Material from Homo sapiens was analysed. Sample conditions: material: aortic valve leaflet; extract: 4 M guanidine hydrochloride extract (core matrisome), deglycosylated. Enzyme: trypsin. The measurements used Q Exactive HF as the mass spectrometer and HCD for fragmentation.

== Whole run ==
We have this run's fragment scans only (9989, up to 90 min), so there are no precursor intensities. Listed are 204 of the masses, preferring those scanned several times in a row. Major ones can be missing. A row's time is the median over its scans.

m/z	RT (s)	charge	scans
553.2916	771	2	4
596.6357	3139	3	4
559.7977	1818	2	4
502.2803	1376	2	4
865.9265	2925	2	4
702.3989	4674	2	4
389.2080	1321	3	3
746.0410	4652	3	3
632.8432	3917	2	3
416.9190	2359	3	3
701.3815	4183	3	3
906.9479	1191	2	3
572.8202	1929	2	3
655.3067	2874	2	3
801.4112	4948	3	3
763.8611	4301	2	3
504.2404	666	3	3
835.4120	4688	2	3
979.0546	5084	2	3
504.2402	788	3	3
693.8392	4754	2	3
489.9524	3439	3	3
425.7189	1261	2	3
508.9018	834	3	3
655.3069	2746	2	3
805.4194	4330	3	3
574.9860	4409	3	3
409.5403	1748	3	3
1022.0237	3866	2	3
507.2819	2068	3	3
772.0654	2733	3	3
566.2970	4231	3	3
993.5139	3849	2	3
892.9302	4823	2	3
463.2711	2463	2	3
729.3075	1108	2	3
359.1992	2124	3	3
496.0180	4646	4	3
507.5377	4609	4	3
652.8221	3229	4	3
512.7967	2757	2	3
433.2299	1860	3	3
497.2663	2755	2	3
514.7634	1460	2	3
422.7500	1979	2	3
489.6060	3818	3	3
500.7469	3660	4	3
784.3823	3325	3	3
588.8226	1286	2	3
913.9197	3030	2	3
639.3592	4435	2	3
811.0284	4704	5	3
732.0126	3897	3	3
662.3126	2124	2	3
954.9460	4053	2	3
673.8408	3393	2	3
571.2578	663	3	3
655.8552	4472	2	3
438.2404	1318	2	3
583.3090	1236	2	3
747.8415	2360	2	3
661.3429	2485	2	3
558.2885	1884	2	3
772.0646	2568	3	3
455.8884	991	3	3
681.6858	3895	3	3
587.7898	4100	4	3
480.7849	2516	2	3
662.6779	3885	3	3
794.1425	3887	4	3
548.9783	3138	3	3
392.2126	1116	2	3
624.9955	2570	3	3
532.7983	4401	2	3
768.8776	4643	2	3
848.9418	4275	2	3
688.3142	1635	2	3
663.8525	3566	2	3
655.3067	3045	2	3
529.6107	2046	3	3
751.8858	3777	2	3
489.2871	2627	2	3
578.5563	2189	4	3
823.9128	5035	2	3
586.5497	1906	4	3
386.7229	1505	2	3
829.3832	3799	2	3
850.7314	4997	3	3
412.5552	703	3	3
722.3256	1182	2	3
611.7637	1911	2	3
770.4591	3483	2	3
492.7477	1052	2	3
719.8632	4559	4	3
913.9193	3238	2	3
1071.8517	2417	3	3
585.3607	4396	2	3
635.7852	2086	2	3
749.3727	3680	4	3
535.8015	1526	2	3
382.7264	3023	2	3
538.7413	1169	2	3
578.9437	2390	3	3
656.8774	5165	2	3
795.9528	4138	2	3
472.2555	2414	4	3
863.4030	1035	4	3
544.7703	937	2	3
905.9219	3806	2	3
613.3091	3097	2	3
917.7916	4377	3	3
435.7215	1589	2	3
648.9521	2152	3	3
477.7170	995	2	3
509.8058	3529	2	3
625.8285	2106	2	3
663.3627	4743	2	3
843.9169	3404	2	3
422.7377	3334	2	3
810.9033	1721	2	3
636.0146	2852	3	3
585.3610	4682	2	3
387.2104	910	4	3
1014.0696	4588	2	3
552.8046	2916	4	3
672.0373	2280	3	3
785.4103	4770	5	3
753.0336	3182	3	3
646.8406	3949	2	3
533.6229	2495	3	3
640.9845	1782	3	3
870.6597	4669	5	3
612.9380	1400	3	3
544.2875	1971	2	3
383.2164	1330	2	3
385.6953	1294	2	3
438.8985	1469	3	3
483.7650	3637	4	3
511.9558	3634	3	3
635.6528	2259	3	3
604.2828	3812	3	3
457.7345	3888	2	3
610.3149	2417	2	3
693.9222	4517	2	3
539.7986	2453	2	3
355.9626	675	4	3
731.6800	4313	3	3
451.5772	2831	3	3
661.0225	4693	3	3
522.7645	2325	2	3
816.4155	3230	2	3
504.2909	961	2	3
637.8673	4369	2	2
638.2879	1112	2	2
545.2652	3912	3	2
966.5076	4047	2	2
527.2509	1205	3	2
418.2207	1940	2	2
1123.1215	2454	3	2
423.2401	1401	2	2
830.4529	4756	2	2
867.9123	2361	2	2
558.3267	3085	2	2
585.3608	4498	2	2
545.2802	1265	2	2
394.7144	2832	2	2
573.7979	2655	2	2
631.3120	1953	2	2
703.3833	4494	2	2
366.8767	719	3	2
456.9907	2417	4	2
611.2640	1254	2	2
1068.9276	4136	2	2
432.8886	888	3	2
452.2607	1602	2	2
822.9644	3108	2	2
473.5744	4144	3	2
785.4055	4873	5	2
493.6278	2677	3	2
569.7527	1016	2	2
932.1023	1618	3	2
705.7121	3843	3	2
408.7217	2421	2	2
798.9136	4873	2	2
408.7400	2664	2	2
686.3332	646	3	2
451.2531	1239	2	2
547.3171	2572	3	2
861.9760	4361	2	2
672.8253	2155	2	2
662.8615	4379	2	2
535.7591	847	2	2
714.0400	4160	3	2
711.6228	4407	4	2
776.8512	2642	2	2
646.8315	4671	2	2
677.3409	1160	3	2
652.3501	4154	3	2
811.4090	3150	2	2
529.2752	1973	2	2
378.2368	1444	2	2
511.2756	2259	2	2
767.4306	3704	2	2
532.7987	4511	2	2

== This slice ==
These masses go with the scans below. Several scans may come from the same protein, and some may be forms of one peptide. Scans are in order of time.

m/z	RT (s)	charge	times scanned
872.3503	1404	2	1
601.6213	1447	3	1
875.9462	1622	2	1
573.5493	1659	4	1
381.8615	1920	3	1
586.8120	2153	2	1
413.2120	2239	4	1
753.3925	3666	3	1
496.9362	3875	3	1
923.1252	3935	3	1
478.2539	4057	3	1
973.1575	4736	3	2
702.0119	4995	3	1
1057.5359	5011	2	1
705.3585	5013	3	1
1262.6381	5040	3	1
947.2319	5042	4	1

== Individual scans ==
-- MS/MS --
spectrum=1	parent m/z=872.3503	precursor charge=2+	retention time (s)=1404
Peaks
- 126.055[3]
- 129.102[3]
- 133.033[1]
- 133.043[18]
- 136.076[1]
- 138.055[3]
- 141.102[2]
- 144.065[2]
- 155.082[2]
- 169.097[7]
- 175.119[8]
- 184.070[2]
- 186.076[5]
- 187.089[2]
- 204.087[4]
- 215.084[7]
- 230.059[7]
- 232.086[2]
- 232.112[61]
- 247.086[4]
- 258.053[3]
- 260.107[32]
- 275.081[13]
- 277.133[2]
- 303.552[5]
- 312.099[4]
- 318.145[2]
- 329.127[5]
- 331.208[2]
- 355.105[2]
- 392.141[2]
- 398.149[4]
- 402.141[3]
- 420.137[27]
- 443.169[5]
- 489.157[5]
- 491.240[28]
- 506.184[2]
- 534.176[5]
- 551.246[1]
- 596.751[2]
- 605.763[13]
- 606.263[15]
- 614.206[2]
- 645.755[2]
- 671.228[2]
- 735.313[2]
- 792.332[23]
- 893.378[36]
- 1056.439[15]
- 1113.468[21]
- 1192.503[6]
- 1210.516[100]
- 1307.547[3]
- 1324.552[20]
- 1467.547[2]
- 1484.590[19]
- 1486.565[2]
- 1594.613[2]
Peak labels:
133.043 → a1
136.076 → immonium Y
155.082 → int PG
175.119 → y1
232.112 → a2
247.086 → int C(cam)N-CO
260.107 → b2
275.081 → int C(cam)N
318.145 → int PGY
331.208 → y3
392.141 → a3
420.137 → b3
491.240 → y4
506.184 → a4
534.176 → b4
596.751 → y11-H2O²⁺
605.763 → y11²⁺
606.263 → y5
614.206 → b5-NH3
671.228 → b6-NH3
735.313 → y6
792.332 → y7
893.378 → y8
1056.439 → y9
1113.468 → y10
1192.503 → y11-H2O
1210.516 → y11
1307.547 → y12-NH3
1324.552 → y12
1467.547 → y13-NH3
1484.590 → y13
Hits:
* C(cam)VC(cam)NPGYTGEDC(cam)GVR	99%

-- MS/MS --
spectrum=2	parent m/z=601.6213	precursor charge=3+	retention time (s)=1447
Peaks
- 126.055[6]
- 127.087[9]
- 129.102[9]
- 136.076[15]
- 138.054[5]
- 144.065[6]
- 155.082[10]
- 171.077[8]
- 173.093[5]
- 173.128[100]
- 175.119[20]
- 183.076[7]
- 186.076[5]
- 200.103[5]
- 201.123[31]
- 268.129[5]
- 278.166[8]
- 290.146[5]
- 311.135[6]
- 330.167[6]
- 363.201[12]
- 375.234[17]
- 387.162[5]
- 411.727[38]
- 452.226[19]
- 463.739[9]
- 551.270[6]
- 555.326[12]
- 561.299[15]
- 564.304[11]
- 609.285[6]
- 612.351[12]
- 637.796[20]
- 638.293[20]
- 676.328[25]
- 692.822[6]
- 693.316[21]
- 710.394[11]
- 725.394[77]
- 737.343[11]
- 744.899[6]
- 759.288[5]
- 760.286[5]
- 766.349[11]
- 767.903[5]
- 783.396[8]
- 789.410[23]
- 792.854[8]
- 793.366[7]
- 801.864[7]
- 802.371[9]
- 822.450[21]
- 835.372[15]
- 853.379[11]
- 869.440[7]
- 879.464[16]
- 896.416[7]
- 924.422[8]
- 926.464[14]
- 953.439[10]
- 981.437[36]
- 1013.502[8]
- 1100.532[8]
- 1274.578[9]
Peak labels:
173.128 → a2
175.119 → y1
201.123 → b2
330.167 → b3
375.234 → y3
387.162 → int QGNS
463.739 → y8²⁺
561.299 → y5
676.328 → y6
789.410 → y7
926.464 → y8
1013.502 → y9
1100.532 → y10
Hits:
* SLEAQGNSSHLDADTVR picked at isotope +3	45%
* SLEAQGN(deam)SSHLDADTVR picked at isotope +2	35%
* SLEAQ(deam)GNSSHLDADTVR picked at isotope +2	15%
Deamidation and a 13C precursor both add about 1 Da.

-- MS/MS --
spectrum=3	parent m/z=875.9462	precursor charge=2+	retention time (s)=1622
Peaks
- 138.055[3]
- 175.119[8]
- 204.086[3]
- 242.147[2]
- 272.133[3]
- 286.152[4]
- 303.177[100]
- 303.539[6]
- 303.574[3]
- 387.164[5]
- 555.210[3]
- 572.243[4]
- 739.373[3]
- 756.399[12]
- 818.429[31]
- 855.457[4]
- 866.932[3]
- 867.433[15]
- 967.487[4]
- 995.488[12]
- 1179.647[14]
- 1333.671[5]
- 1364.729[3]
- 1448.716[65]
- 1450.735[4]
Peak labels:
175.119 → y1
242.147 → int VAA
272.133 → b2
286.152 → y2-NH3
303.177 → y2
387.164 → b3
555.210 → b5-NH3
572.243 → b5
739.373 → y7-NH3
756.399 → y7
818.429 → y15²⁺
855.457 → y8
866.932 → p-H2O²⁺
867.433 → p-NH3²⁺
967.487 → a9
995.488 → b9
1179.647 → y11
1333.671 → b13
1364.729 → y13
1448.716 → b14
Hits:
* DRDGQPQVVPVAADQR	99%

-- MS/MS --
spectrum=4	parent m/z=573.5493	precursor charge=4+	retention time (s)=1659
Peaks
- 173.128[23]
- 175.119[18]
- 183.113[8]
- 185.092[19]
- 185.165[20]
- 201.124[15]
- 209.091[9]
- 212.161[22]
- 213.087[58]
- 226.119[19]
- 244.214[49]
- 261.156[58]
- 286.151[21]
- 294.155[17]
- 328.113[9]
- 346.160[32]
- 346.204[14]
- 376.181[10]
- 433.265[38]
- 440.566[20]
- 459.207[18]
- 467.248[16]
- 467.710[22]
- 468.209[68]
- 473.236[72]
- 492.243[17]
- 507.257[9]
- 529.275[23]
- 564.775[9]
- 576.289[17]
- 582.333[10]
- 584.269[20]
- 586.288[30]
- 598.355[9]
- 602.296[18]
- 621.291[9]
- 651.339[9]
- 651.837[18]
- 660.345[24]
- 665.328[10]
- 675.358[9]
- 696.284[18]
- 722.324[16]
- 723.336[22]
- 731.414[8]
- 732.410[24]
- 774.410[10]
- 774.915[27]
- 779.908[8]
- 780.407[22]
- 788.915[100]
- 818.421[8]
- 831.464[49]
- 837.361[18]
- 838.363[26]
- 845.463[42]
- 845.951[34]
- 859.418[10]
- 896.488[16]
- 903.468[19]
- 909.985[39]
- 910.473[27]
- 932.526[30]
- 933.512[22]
Peak labels:
261.156 → y2
376.181 → y3
440.566 → b12³⁺
473.236 → y4
582.333 → b6
584.269 → y5-H2O
651.339 → b12-H2O²⁺
651.837 → b12-NH3²⁺
660.345 → b12²⁺
779.908 → b15-H2O²⁺
780.407 → b15-NH3²⁺
788.915 → b15²⁺
845.463 → b16²⁺
859.418 → y8
909.985 → b17²⁺
Hits:
* ATRVPGHEDRVTISGLEPDNK	90%

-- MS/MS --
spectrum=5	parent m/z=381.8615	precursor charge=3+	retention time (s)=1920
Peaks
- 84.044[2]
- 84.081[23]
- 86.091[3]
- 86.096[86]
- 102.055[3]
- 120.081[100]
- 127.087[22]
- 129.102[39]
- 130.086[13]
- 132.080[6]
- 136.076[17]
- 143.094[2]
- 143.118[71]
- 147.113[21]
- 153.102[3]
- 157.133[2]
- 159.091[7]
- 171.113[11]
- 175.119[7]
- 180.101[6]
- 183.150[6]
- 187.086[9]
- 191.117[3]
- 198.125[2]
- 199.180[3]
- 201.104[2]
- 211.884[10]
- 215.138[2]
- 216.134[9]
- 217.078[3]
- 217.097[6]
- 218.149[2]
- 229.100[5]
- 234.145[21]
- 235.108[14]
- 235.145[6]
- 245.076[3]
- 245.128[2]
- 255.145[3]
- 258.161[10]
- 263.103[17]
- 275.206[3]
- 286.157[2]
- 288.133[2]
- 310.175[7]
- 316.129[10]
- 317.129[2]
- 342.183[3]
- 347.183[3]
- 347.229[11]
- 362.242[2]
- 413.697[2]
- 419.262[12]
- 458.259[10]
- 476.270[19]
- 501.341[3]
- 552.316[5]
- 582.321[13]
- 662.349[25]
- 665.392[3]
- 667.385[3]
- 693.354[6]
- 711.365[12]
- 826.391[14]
Peak labels:
84.044 → immonium E-H2O
84.081 → immonium K-NH3
86.096 → immonium L/I
102.055 → immonium E
120.081 → immonium F
129.102 → y1-H2O
130.086 → y1-NH3
136.076 → immonium Y
143.118 → a2
147.113 → y1
153.102 → b2-H2O
171.113 → b2
198.125 → int SK-H2O
216.134 → int SK
235.108 → int FD-CO
245.076 → int DE
263.103 → int FD
275.206 → y2
347.183 → y6-H2O²⁺
362.242 → y3
413.697 → y7²⁺
419.262 → y4
582.321 → y5
693.354 → y6-H2O
711.365 → y6
826.391 → y7
Hits:
* GLFDEYGSKK	99%

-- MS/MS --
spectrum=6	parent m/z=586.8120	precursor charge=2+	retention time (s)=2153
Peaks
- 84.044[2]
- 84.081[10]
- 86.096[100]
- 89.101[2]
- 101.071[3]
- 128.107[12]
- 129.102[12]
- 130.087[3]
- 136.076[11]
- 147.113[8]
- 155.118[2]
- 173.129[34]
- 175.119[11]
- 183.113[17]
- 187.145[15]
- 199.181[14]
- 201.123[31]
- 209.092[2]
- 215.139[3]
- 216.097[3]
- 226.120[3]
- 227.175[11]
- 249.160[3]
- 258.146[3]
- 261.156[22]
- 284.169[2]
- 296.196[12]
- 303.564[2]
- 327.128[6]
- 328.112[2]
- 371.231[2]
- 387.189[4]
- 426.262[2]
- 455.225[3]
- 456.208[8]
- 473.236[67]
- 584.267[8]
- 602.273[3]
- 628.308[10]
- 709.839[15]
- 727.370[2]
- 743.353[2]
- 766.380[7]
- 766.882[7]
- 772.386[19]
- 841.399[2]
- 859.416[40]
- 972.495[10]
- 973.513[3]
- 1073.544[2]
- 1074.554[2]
Relative to scan 4, this peptide measures about 1118.56 Da lighter. Shared peaks include that scan's y2, y4 and y8.
Peak labels:
84.044 → immonium E-H2O
84.081 → immonium K-NH3
86.096 → immonium L/I
129.102 → y1-H2O
130.087 → y1-NH3
147.113 → y1
173.129 → a2
183.113 → b2-H2O
187.145 → int TI-CO
201.123 → b2
215.139 → int TI
258.146 → int ISG
261.156 → y2
296.196 → b3-H2O
327.128 → int PDN
371.231 → int ISGL
387.189 → int SGLE
455.225 → y4-H2O
456.208 → y4-NH3
473.236 → y4
584.267 → y5-H2O
602.273 → y5
772.386 → y7
841.399 → y8-H2O
859.416 → y8
972.495 → y9
1073.544 → y10
1074.554 → y10+i
Hits:
* VTISGLEPDNK	99%

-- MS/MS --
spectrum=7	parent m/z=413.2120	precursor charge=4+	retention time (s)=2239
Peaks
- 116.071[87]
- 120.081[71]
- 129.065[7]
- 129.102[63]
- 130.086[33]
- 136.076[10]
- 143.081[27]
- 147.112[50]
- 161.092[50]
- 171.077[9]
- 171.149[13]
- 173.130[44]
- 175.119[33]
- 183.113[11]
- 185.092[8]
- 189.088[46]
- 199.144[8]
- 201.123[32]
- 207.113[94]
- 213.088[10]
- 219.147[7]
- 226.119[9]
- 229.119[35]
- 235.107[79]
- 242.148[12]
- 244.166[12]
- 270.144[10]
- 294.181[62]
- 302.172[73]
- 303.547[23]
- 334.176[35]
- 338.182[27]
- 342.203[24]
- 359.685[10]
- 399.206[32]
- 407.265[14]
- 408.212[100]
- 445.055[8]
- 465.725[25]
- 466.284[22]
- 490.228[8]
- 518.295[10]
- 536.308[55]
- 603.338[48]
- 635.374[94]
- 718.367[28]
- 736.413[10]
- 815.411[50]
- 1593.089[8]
Peak labels:
120.081 → immonium F
136.076 → immonium Y
171.149 → int VV-CO
173.130 → int SL-CO
175.119 → y1
183.113 → int SL-H2O
185.092 → int DP-CO
199.144 → int VV
201.123 → int SL
207.113 → a2
213.088 → int DP
229.119 → int LD
235.107 → b2
302.172 → y4²⁺
334.176 → b3
338.182 → y2
359.685 → y5²⁺
399.206 → y6-H2O²⁺
408.212 → y6²⁺
465.725 → y7²⁺
603.338 → y4
718.367 → y5
815.411 → y6
Hits:
* SFVVSSLDPDHKYR	99%

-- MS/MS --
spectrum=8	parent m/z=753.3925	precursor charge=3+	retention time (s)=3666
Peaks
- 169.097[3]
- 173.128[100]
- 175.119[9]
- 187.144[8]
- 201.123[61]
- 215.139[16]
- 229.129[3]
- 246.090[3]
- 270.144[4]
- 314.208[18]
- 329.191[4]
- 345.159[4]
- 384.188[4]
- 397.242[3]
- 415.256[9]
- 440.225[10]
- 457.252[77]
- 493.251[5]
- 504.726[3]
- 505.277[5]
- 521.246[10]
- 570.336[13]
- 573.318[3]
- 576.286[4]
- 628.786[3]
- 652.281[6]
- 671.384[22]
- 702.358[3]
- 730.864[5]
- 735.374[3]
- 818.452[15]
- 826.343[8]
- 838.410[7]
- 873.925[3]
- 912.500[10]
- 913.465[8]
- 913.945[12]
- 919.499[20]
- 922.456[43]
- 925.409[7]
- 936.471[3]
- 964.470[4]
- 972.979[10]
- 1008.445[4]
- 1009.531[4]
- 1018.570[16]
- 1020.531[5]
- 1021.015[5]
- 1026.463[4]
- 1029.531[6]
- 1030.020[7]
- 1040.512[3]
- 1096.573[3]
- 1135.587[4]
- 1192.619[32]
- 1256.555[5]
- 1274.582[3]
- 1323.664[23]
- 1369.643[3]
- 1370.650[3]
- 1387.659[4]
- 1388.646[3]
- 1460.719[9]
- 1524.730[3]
Peak labels:
169.097 → int PA
173.128 → a2
175.119 → y1
187.144 → int LT-CO
201.123 → b2
215.139 → int LT
229.129 → y4²⁺
270.144 → int TPA
314.208 → b3
397.242 → b4-H2O
415.256 → b4
440.225 → y4-NH3
457.252 → y4
570.336 → y5
671.384 → y6
818.452 → y7
919.499 → y8
936.471 → b9
1018.570 → y9
Hits:
* TVLTPATN(deam)HMGNVTFTIPANR picked at isotope +2	40%
* TVLTPATNHMGNVTFTIPANR picked at isotope +3	40%
* TVLTPATNHMGN(deam)VTFTIPANR picked at isotope +2	10%
Deamidation and a 13C precursor both add about 1 Da.

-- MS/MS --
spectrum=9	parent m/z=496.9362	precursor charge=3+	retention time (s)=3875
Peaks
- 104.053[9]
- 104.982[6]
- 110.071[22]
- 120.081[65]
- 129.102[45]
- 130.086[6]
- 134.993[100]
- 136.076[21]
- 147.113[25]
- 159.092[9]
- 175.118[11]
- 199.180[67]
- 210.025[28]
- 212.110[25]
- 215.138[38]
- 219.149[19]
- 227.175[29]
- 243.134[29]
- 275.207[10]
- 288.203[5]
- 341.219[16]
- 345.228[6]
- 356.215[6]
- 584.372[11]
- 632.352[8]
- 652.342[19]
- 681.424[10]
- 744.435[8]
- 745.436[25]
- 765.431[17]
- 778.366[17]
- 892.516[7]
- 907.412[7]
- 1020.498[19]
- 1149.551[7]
Peak labels:
129.102 → y1-H2O
130.086 → y1-NH3
147.113 → y1
159.092 → immonium W
199.180 → a2
227.175 → b2
275.207 → y2
356.215 → int LIE
778.366 → y6
907.412 → y7
1020.498 → y8
1149.551 → y9
Hits:
* LLIELEDWSDKK	99%

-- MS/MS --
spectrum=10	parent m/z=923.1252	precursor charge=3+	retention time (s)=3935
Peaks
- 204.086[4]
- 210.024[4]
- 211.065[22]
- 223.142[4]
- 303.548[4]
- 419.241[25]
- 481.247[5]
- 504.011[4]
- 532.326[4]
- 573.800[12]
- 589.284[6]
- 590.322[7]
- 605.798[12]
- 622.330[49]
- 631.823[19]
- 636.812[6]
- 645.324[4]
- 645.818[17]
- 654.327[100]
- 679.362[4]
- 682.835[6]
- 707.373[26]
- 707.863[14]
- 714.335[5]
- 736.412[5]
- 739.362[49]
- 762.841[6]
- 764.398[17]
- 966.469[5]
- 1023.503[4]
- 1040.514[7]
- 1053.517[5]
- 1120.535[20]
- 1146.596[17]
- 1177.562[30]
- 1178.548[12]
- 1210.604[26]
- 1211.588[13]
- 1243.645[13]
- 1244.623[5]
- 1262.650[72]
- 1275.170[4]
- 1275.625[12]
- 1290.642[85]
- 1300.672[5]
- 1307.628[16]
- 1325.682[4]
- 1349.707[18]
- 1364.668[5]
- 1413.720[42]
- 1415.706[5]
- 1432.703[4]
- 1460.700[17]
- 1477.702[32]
Peak labels: no ion series assigned
Hits: unassigned

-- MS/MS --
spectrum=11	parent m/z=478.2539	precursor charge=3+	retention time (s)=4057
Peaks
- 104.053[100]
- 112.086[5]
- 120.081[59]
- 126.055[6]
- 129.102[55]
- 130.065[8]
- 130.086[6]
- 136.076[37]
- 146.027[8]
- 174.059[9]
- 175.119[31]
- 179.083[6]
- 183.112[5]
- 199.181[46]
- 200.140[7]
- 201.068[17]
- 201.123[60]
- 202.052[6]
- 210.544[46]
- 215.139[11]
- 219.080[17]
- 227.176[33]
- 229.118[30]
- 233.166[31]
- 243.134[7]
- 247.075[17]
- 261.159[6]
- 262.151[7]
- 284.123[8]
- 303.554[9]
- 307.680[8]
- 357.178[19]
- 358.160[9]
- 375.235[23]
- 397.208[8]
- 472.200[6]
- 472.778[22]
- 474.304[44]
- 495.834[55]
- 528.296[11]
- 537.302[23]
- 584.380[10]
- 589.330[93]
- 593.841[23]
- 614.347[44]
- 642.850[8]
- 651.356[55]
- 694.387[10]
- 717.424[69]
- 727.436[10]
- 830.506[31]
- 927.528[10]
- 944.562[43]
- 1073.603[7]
Peak labels:
104.053 → immonium M
112.086 → immonium R-NH3
175.119 → y1
183.112 → int LS-H2O
201.123 → int LS
215.139 → int LE-CO
219.080 → a2
229.118 → int DL
243.134 → int LE
247.075 → b2
262.151 → y2
357.178 → int LEN
358.160 → int DLE
375.235 → y3
472.200 → int DLEN
472.778 → y8²⁺
474.304 → y4
528.296 → y9-H2O²⁺
537.302 → y9²⁺
589.330 → y5
593.841 → y10²⁺
642.850 → y11-NH3²⁺
651.356 → y11²⁺
717.424 → y6
830.506 → y7
927.528 → y8-NH3
944.562 → y8
1073.603 → y9
Hits:
* MDLENLKDVLSR	99%

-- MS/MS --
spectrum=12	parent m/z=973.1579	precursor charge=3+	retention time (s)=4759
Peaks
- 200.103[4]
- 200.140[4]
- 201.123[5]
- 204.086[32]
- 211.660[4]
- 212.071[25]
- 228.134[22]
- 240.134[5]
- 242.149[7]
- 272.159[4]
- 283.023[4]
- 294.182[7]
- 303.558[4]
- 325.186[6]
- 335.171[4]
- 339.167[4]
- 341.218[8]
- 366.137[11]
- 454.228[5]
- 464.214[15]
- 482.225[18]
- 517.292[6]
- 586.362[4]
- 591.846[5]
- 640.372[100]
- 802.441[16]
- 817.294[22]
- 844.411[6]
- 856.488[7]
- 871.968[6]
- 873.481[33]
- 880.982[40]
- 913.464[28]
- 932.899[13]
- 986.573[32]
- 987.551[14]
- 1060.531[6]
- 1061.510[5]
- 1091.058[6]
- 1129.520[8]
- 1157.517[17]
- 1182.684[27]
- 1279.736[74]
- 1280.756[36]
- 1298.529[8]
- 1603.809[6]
Peak labels:
200.103 → int QA
200.140 → a2
228.134 → b2
272.159 → int LAS
294.182 → int PPV
325.186 → int NLP
341.218 → b3
482.225 → int PPGTE
586.362 → y5
591.846 → y11²⁺
640.372 → y12²⁺
802.441 → y7
871.968 → y17-H2O²⁺
873.481 → y8
880.982 → y17²⁺
986.573 → y9
1129.520 → a11
1157.517 → b11
1182.684 → y11
1279.736 → y12
Hits:
* INLPPSTGC(cam)GC(cam)PPGTEPPVLASEVQALR	90%

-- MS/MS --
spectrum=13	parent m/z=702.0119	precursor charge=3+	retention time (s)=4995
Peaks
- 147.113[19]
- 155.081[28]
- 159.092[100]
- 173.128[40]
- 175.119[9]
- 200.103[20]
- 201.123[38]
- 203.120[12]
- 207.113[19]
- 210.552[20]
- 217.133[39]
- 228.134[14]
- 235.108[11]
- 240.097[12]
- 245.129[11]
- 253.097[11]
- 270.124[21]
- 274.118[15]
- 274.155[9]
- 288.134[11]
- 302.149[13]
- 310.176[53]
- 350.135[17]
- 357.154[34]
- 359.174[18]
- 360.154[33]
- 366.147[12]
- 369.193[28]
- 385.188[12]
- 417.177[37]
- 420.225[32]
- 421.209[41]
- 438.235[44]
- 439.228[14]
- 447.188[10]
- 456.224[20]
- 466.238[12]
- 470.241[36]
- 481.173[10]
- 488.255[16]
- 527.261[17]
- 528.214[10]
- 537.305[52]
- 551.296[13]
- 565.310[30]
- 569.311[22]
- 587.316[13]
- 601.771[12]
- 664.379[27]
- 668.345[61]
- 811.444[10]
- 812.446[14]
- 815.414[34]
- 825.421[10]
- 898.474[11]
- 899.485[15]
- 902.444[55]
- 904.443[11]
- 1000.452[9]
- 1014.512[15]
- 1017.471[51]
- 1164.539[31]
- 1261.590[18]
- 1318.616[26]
Peak labels:
147.113 → y1
155.081 → int GP
159.092 → immonium W
173.128 → a2
200.103 → int AQ
201.123 → b2
207.113 → int SF-CO
217.133 → int PF-CO
228.134 → int VQ
235.108 → int SF
245.129 → int PF
270.124 → int WT-H2O
274.118 → int SW
288.134 → int WT
302.149 → int GPF
310.176 → y2
350.135 → int FDS
359.174 → int MVQ
360.154 → int PFD
366.147 → int SFM
369.193 → b3-H2O
417.177 → int GPFD
420.225 → y3-H2O
421.209 → y3-NH3
438.235 → y3
447.188 → int PFDS
470.241 → b4-H2O
481.173 → int DSFM
488.255 → b4
537.305 → y4
569.311 → b5-H2O
587.316 → b5
668.345 → y5
815.414 → y6
825.421 → b8-H2O
902.444 → y7
1000.452 → y8-NH3
1017.471 → y8
1164.539 → y9
1261.590 → y10
1318.616 → y11
Hits:
* LSWTVAQGPFDSFMVQYK	99%

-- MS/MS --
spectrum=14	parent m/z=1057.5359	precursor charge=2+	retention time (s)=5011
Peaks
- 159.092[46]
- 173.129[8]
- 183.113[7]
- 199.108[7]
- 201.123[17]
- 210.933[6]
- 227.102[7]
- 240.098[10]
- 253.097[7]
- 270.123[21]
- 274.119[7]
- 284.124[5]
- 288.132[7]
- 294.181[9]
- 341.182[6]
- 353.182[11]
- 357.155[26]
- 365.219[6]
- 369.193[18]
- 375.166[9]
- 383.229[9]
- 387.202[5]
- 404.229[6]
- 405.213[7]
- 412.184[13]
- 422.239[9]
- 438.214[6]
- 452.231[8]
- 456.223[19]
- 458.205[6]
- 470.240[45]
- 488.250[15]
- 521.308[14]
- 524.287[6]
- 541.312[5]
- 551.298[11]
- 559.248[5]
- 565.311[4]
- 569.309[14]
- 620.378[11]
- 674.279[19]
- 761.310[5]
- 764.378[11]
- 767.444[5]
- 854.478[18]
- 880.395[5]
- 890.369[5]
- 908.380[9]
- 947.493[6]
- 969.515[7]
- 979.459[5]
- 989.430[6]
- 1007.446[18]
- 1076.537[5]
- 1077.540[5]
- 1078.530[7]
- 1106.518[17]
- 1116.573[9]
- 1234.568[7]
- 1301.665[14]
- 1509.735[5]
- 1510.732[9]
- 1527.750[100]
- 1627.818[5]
Peak labels:
159.092 → immonium W
173.129 → a2
183.113 → b2-H2O
199.108 → int PE-CO
201.123 → b2
227.102 → int PE
270.123 → int WT-H2O
274.119 → int SW
284.124 → int PEG
288.132 → int WT
294.181 → y2
357.155 → int SWT-H2O
369.193 → b3-H2O
375.166 → int SWT
387.202 → b3
404.229 → y3-H2O
405.213 → y3-NH3
412.184 → int PEGQ
422.239 → y3
470.240 → b4-H2O
488.250 → b4
521.308 → y4
559.248 → int PEGQF
569.309 → b5-H2O
620.378 → y5
674.279 → int PEGQFD
764.378 → y13²⁺
767.444 → y6
854.478 → y7
1116.573 → y9
1509.735 → y13-H2O
1510.732 → y13-NH3
1527.750 → y13
Hits:
* LSWTVPEGQFDSFVVQFK	99%

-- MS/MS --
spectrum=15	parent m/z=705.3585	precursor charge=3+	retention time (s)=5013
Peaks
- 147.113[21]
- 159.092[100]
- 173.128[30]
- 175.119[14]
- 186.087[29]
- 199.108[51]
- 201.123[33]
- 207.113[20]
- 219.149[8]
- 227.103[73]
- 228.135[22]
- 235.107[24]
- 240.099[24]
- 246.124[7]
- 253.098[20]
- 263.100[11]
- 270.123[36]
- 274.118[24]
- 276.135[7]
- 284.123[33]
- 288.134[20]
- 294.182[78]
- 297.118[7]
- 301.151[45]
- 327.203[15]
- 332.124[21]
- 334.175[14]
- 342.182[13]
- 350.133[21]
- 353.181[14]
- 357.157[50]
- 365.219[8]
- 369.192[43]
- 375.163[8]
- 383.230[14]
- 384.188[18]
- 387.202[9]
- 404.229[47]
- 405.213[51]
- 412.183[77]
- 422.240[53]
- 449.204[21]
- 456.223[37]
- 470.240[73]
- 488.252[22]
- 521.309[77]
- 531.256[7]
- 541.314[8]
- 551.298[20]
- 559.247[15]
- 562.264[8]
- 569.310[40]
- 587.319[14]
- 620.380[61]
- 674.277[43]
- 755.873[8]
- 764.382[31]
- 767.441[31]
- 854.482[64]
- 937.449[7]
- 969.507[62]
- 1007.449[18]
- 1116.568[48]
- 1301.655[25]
The same neutral mass as scan 14, in a different charge state and at about the same time. Shared peaks include scan 14's y2, y3, y4, y5, y6, y7, y9 and y13²⁺.
Peak labels:
147.113 → y1
159.092 → immonium W
173.128 → a2
186.087 → int GQ
199.108 → int PE-CO
201.123 → b2
207.113 → int SF-CO
227.103 → int PE
228.135 → int VQ
235.107 → int SF
246.124 → int SW-CO
270.123 → int WT-H2O
274.118 → int SW
276.135 → int QF
284.123 → int PEG
288.134 → int WT
294.182 → y2
327.203 → int VVQ
332.124 → int FDS-H2O
334.175 → int SFV
350.133 → int FDS
369.192 → b3-H2O
387.202 → b3
404.229 → y3-H2O
405.213 → y3-NH3
412.183 → int PEGQ
422.240 → y3
449.204 → int DSFV
470.240 → b4-H2O
488.252 → b4
521.309 → y4
569.310 → b5-H2O
587.319 → b5
620.380 → y5
674.277 → int PEGQFD
755.873 → y13-NH3²⁺
764.382 → y13²⁺
767.441 → y6
854.482 → y7
969.507 → y8
1116.568 → y9
1301.655 → y11
Hits:
* LSWTVPEGQFDSFVVQFK	99%

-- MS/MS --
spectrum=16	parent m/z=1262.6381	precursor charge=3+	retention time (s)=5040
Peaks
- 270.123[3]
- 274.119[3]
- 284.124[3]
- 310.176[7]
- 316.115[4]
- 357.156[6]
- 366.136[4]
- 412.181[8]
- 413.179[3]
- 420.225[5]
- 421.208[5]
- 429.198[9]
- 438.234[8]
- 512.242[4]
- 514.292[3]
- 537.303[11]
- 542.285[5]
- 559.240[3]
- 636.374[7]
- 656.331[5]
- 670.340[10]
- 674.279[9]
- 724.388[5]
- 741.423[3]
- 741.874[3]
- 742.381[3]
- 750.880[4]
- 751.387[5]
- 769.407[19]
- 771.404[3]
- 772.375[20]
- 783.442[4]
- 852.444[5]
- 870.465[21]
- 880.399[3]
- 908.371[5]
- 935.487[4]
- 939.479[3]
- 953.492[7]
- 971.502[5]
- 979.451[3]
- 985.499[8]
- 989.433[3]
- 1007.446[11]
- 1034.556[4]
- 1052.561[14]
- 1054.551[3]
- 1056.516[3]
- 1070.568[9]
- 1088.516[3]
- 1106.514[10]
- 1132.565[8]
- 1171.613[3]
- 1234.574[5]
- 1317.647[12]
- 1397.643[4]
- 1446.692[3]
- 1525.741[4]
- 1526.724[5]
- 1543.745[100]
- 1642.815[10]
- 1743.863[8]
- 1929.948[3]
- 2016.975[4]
Peak labels:
274.119 → int SW
284.124 → int PEG
310.176 → y2
316.115 → int GEE
412.181 → int PEGQ
420.225 → y3-H2O
421.208 → y3-NH3
429.198 → b4
438.234 → y3
537.303 → y4
542.285 → b5
636.374 → y5
670.340 → b6
674.279 → int PEGQFD
769.407 → b7
772.375 → y13²⁺
783.442 → y6
852.444 → b8-H2O
870.465 → b8
953.492 → b9-H2O
971.502 → b9
985.499 → y8
1052.561 → b10-H2O
1056.516 → y18-H2O²⁺
1070.568 → b10
1132.565 → y9
1171.613 → b11
1317.647 → y11
1446.692 → y12
1525.741 → y13-H2O
1526.724 → y13-NH3
1543.745 → y13
1642.815 → y14
1743.863 → y15
1929.948 → y16
2016.975 → y17
Hits:
* LGEELQVTTVTQNSVGLSWTVPEGQFDSFVVQYK	99%

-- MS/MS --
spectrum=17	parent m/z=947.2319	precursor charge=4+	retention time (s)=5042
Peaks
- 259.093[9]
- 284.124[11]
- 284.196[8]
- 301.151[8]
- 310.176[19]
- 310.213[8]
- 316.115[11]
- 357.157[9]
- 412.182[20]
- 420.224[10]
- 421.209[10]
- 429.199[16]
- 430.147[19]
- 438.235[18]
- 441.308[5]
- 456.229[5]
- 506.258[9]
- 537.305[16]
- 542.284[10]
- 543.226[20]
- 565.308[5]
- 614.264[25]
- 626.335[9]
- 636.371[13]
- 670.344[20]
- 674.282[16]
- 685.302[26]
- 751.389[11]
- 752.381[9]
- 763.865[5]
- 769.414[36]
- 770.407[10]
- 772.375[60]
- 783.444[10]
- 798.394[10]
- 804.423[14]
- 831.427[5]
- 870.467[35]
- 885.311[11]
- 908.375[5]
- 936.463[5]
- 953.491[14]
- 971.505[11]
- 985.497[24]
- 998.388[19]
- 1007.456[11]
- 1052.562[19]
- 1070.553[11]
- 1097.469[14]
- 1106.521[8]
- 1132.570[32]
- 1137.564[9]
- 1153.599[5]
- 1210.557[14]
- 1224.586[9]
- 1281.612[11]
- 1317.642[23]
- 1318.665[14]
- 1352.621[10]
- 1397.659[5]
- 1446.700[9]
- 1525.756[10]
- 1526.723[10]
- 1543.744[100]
Same neutral mass as scan 16, at another charge and at about the same time. The peaks in common include scan 16's y5, y6, y8, y9, y11, y12, y13 and y13²⁺.
Peak labels:
259.093 → int EE
284.124 → int PEG
301.151 → int NSV
310.176 → y2
316.115 → int GEE
412.182 → int PEGQ
420.224 → y3-H2O
421.209 → y3-NH3
429.199 → b4
438.235 → y3
537.305 → y4
542.284 → b5
636.371 → y5
670.344 → b6
674.282 → int PEGQFD
751.389 → b7-H2O
752.381 → b7-NH3
763.865 → y13-NH3²⁺
769.414 → b7
772.375 → y13²⁺
783.444 → y6
870.467 → b8
953.491 → b9-H2O
971.505 → b9
985.497 → y8
1052.562 → b10-H2O
1132.570 → y9
1153.599 → b11-H2O
1317.642 → y11
1446.700 → y12
1525.756 → y13-H2O
1526.723 → y13-NH3
1543.744 → y13
Hits:
* LGEELQVTTVTQNSVGLSWTVPEGQFDSFVVQYK	99%

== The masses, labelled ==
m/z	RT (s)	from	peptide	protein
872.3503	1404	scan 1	C(cam)VC(cam)NPGYTGEDC(cam)GVR	TNXB
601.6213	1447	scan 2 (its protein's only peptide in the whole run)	SLEAQGNSSHLDADTVR picked at isotope +3 (uncertain)	STAB1 (rests on one peptide)
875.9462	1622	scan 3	DRDGQPQVVPVAADQR	TNXB
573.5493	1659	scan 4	ATRVPGHEDRVTISGLEPDNK	TNXB
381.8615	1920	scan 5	GLFDEYGSKK	HSP90B1 (or a close relative)
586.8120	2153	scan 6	VTISGLEPDNK	TNXB
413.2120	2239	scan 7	SFVVSSLDPDHKYR	TNXB
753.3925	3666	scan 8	TVLTPATN(deam)HMGNVTFTIPANR picked at isotope +2 (uncertain)	C3
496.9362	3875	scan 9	LLIELEDWSDKK	ANGPTL1
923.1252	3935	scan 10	not assigned	-
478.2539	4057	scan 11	MDLENLKDVLSR	ANGPTL1
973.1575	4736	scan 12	INLPPSTGC(cam)GC(cam)PPGTEPPVLASEVQALR	TNXB
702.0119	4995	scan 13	LSWTVAQGPFDSFMVQYK	TNXB
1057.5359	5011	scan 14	LSWTVPEGQFDSFVVQFK	TNXB
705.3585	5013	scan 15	LSWTVPEGQFDSFVVQFK	TNXB
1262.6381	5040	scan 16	LGEELQVTTVTQNSVGLSWTVPEGQFDSFVVQYK	TNXB
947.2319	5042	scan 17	LGEELQVTTVTQNSVGLSWTVPEGQFDSFVVQYK	TNXB

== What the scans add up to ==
- Scans 1, 3, 4, 6, 7, 12, 13, 14, 15, 16 and 17: 9 peptides of Tenascin-X (TNXB, P22105). These scans cover residues 77-104, 295-309, 1211-1224, 1279-1296, 1613-1628, 1692-1709, 1778-1811 and 2346-2366 of its 4244 residues.
- Scans 9 and 11: 2 peptides of Angiopoietin-related protein 1 (ANGPTL1, O95841). These scans cover residues 83-94 and 367-378 of its 491 residues.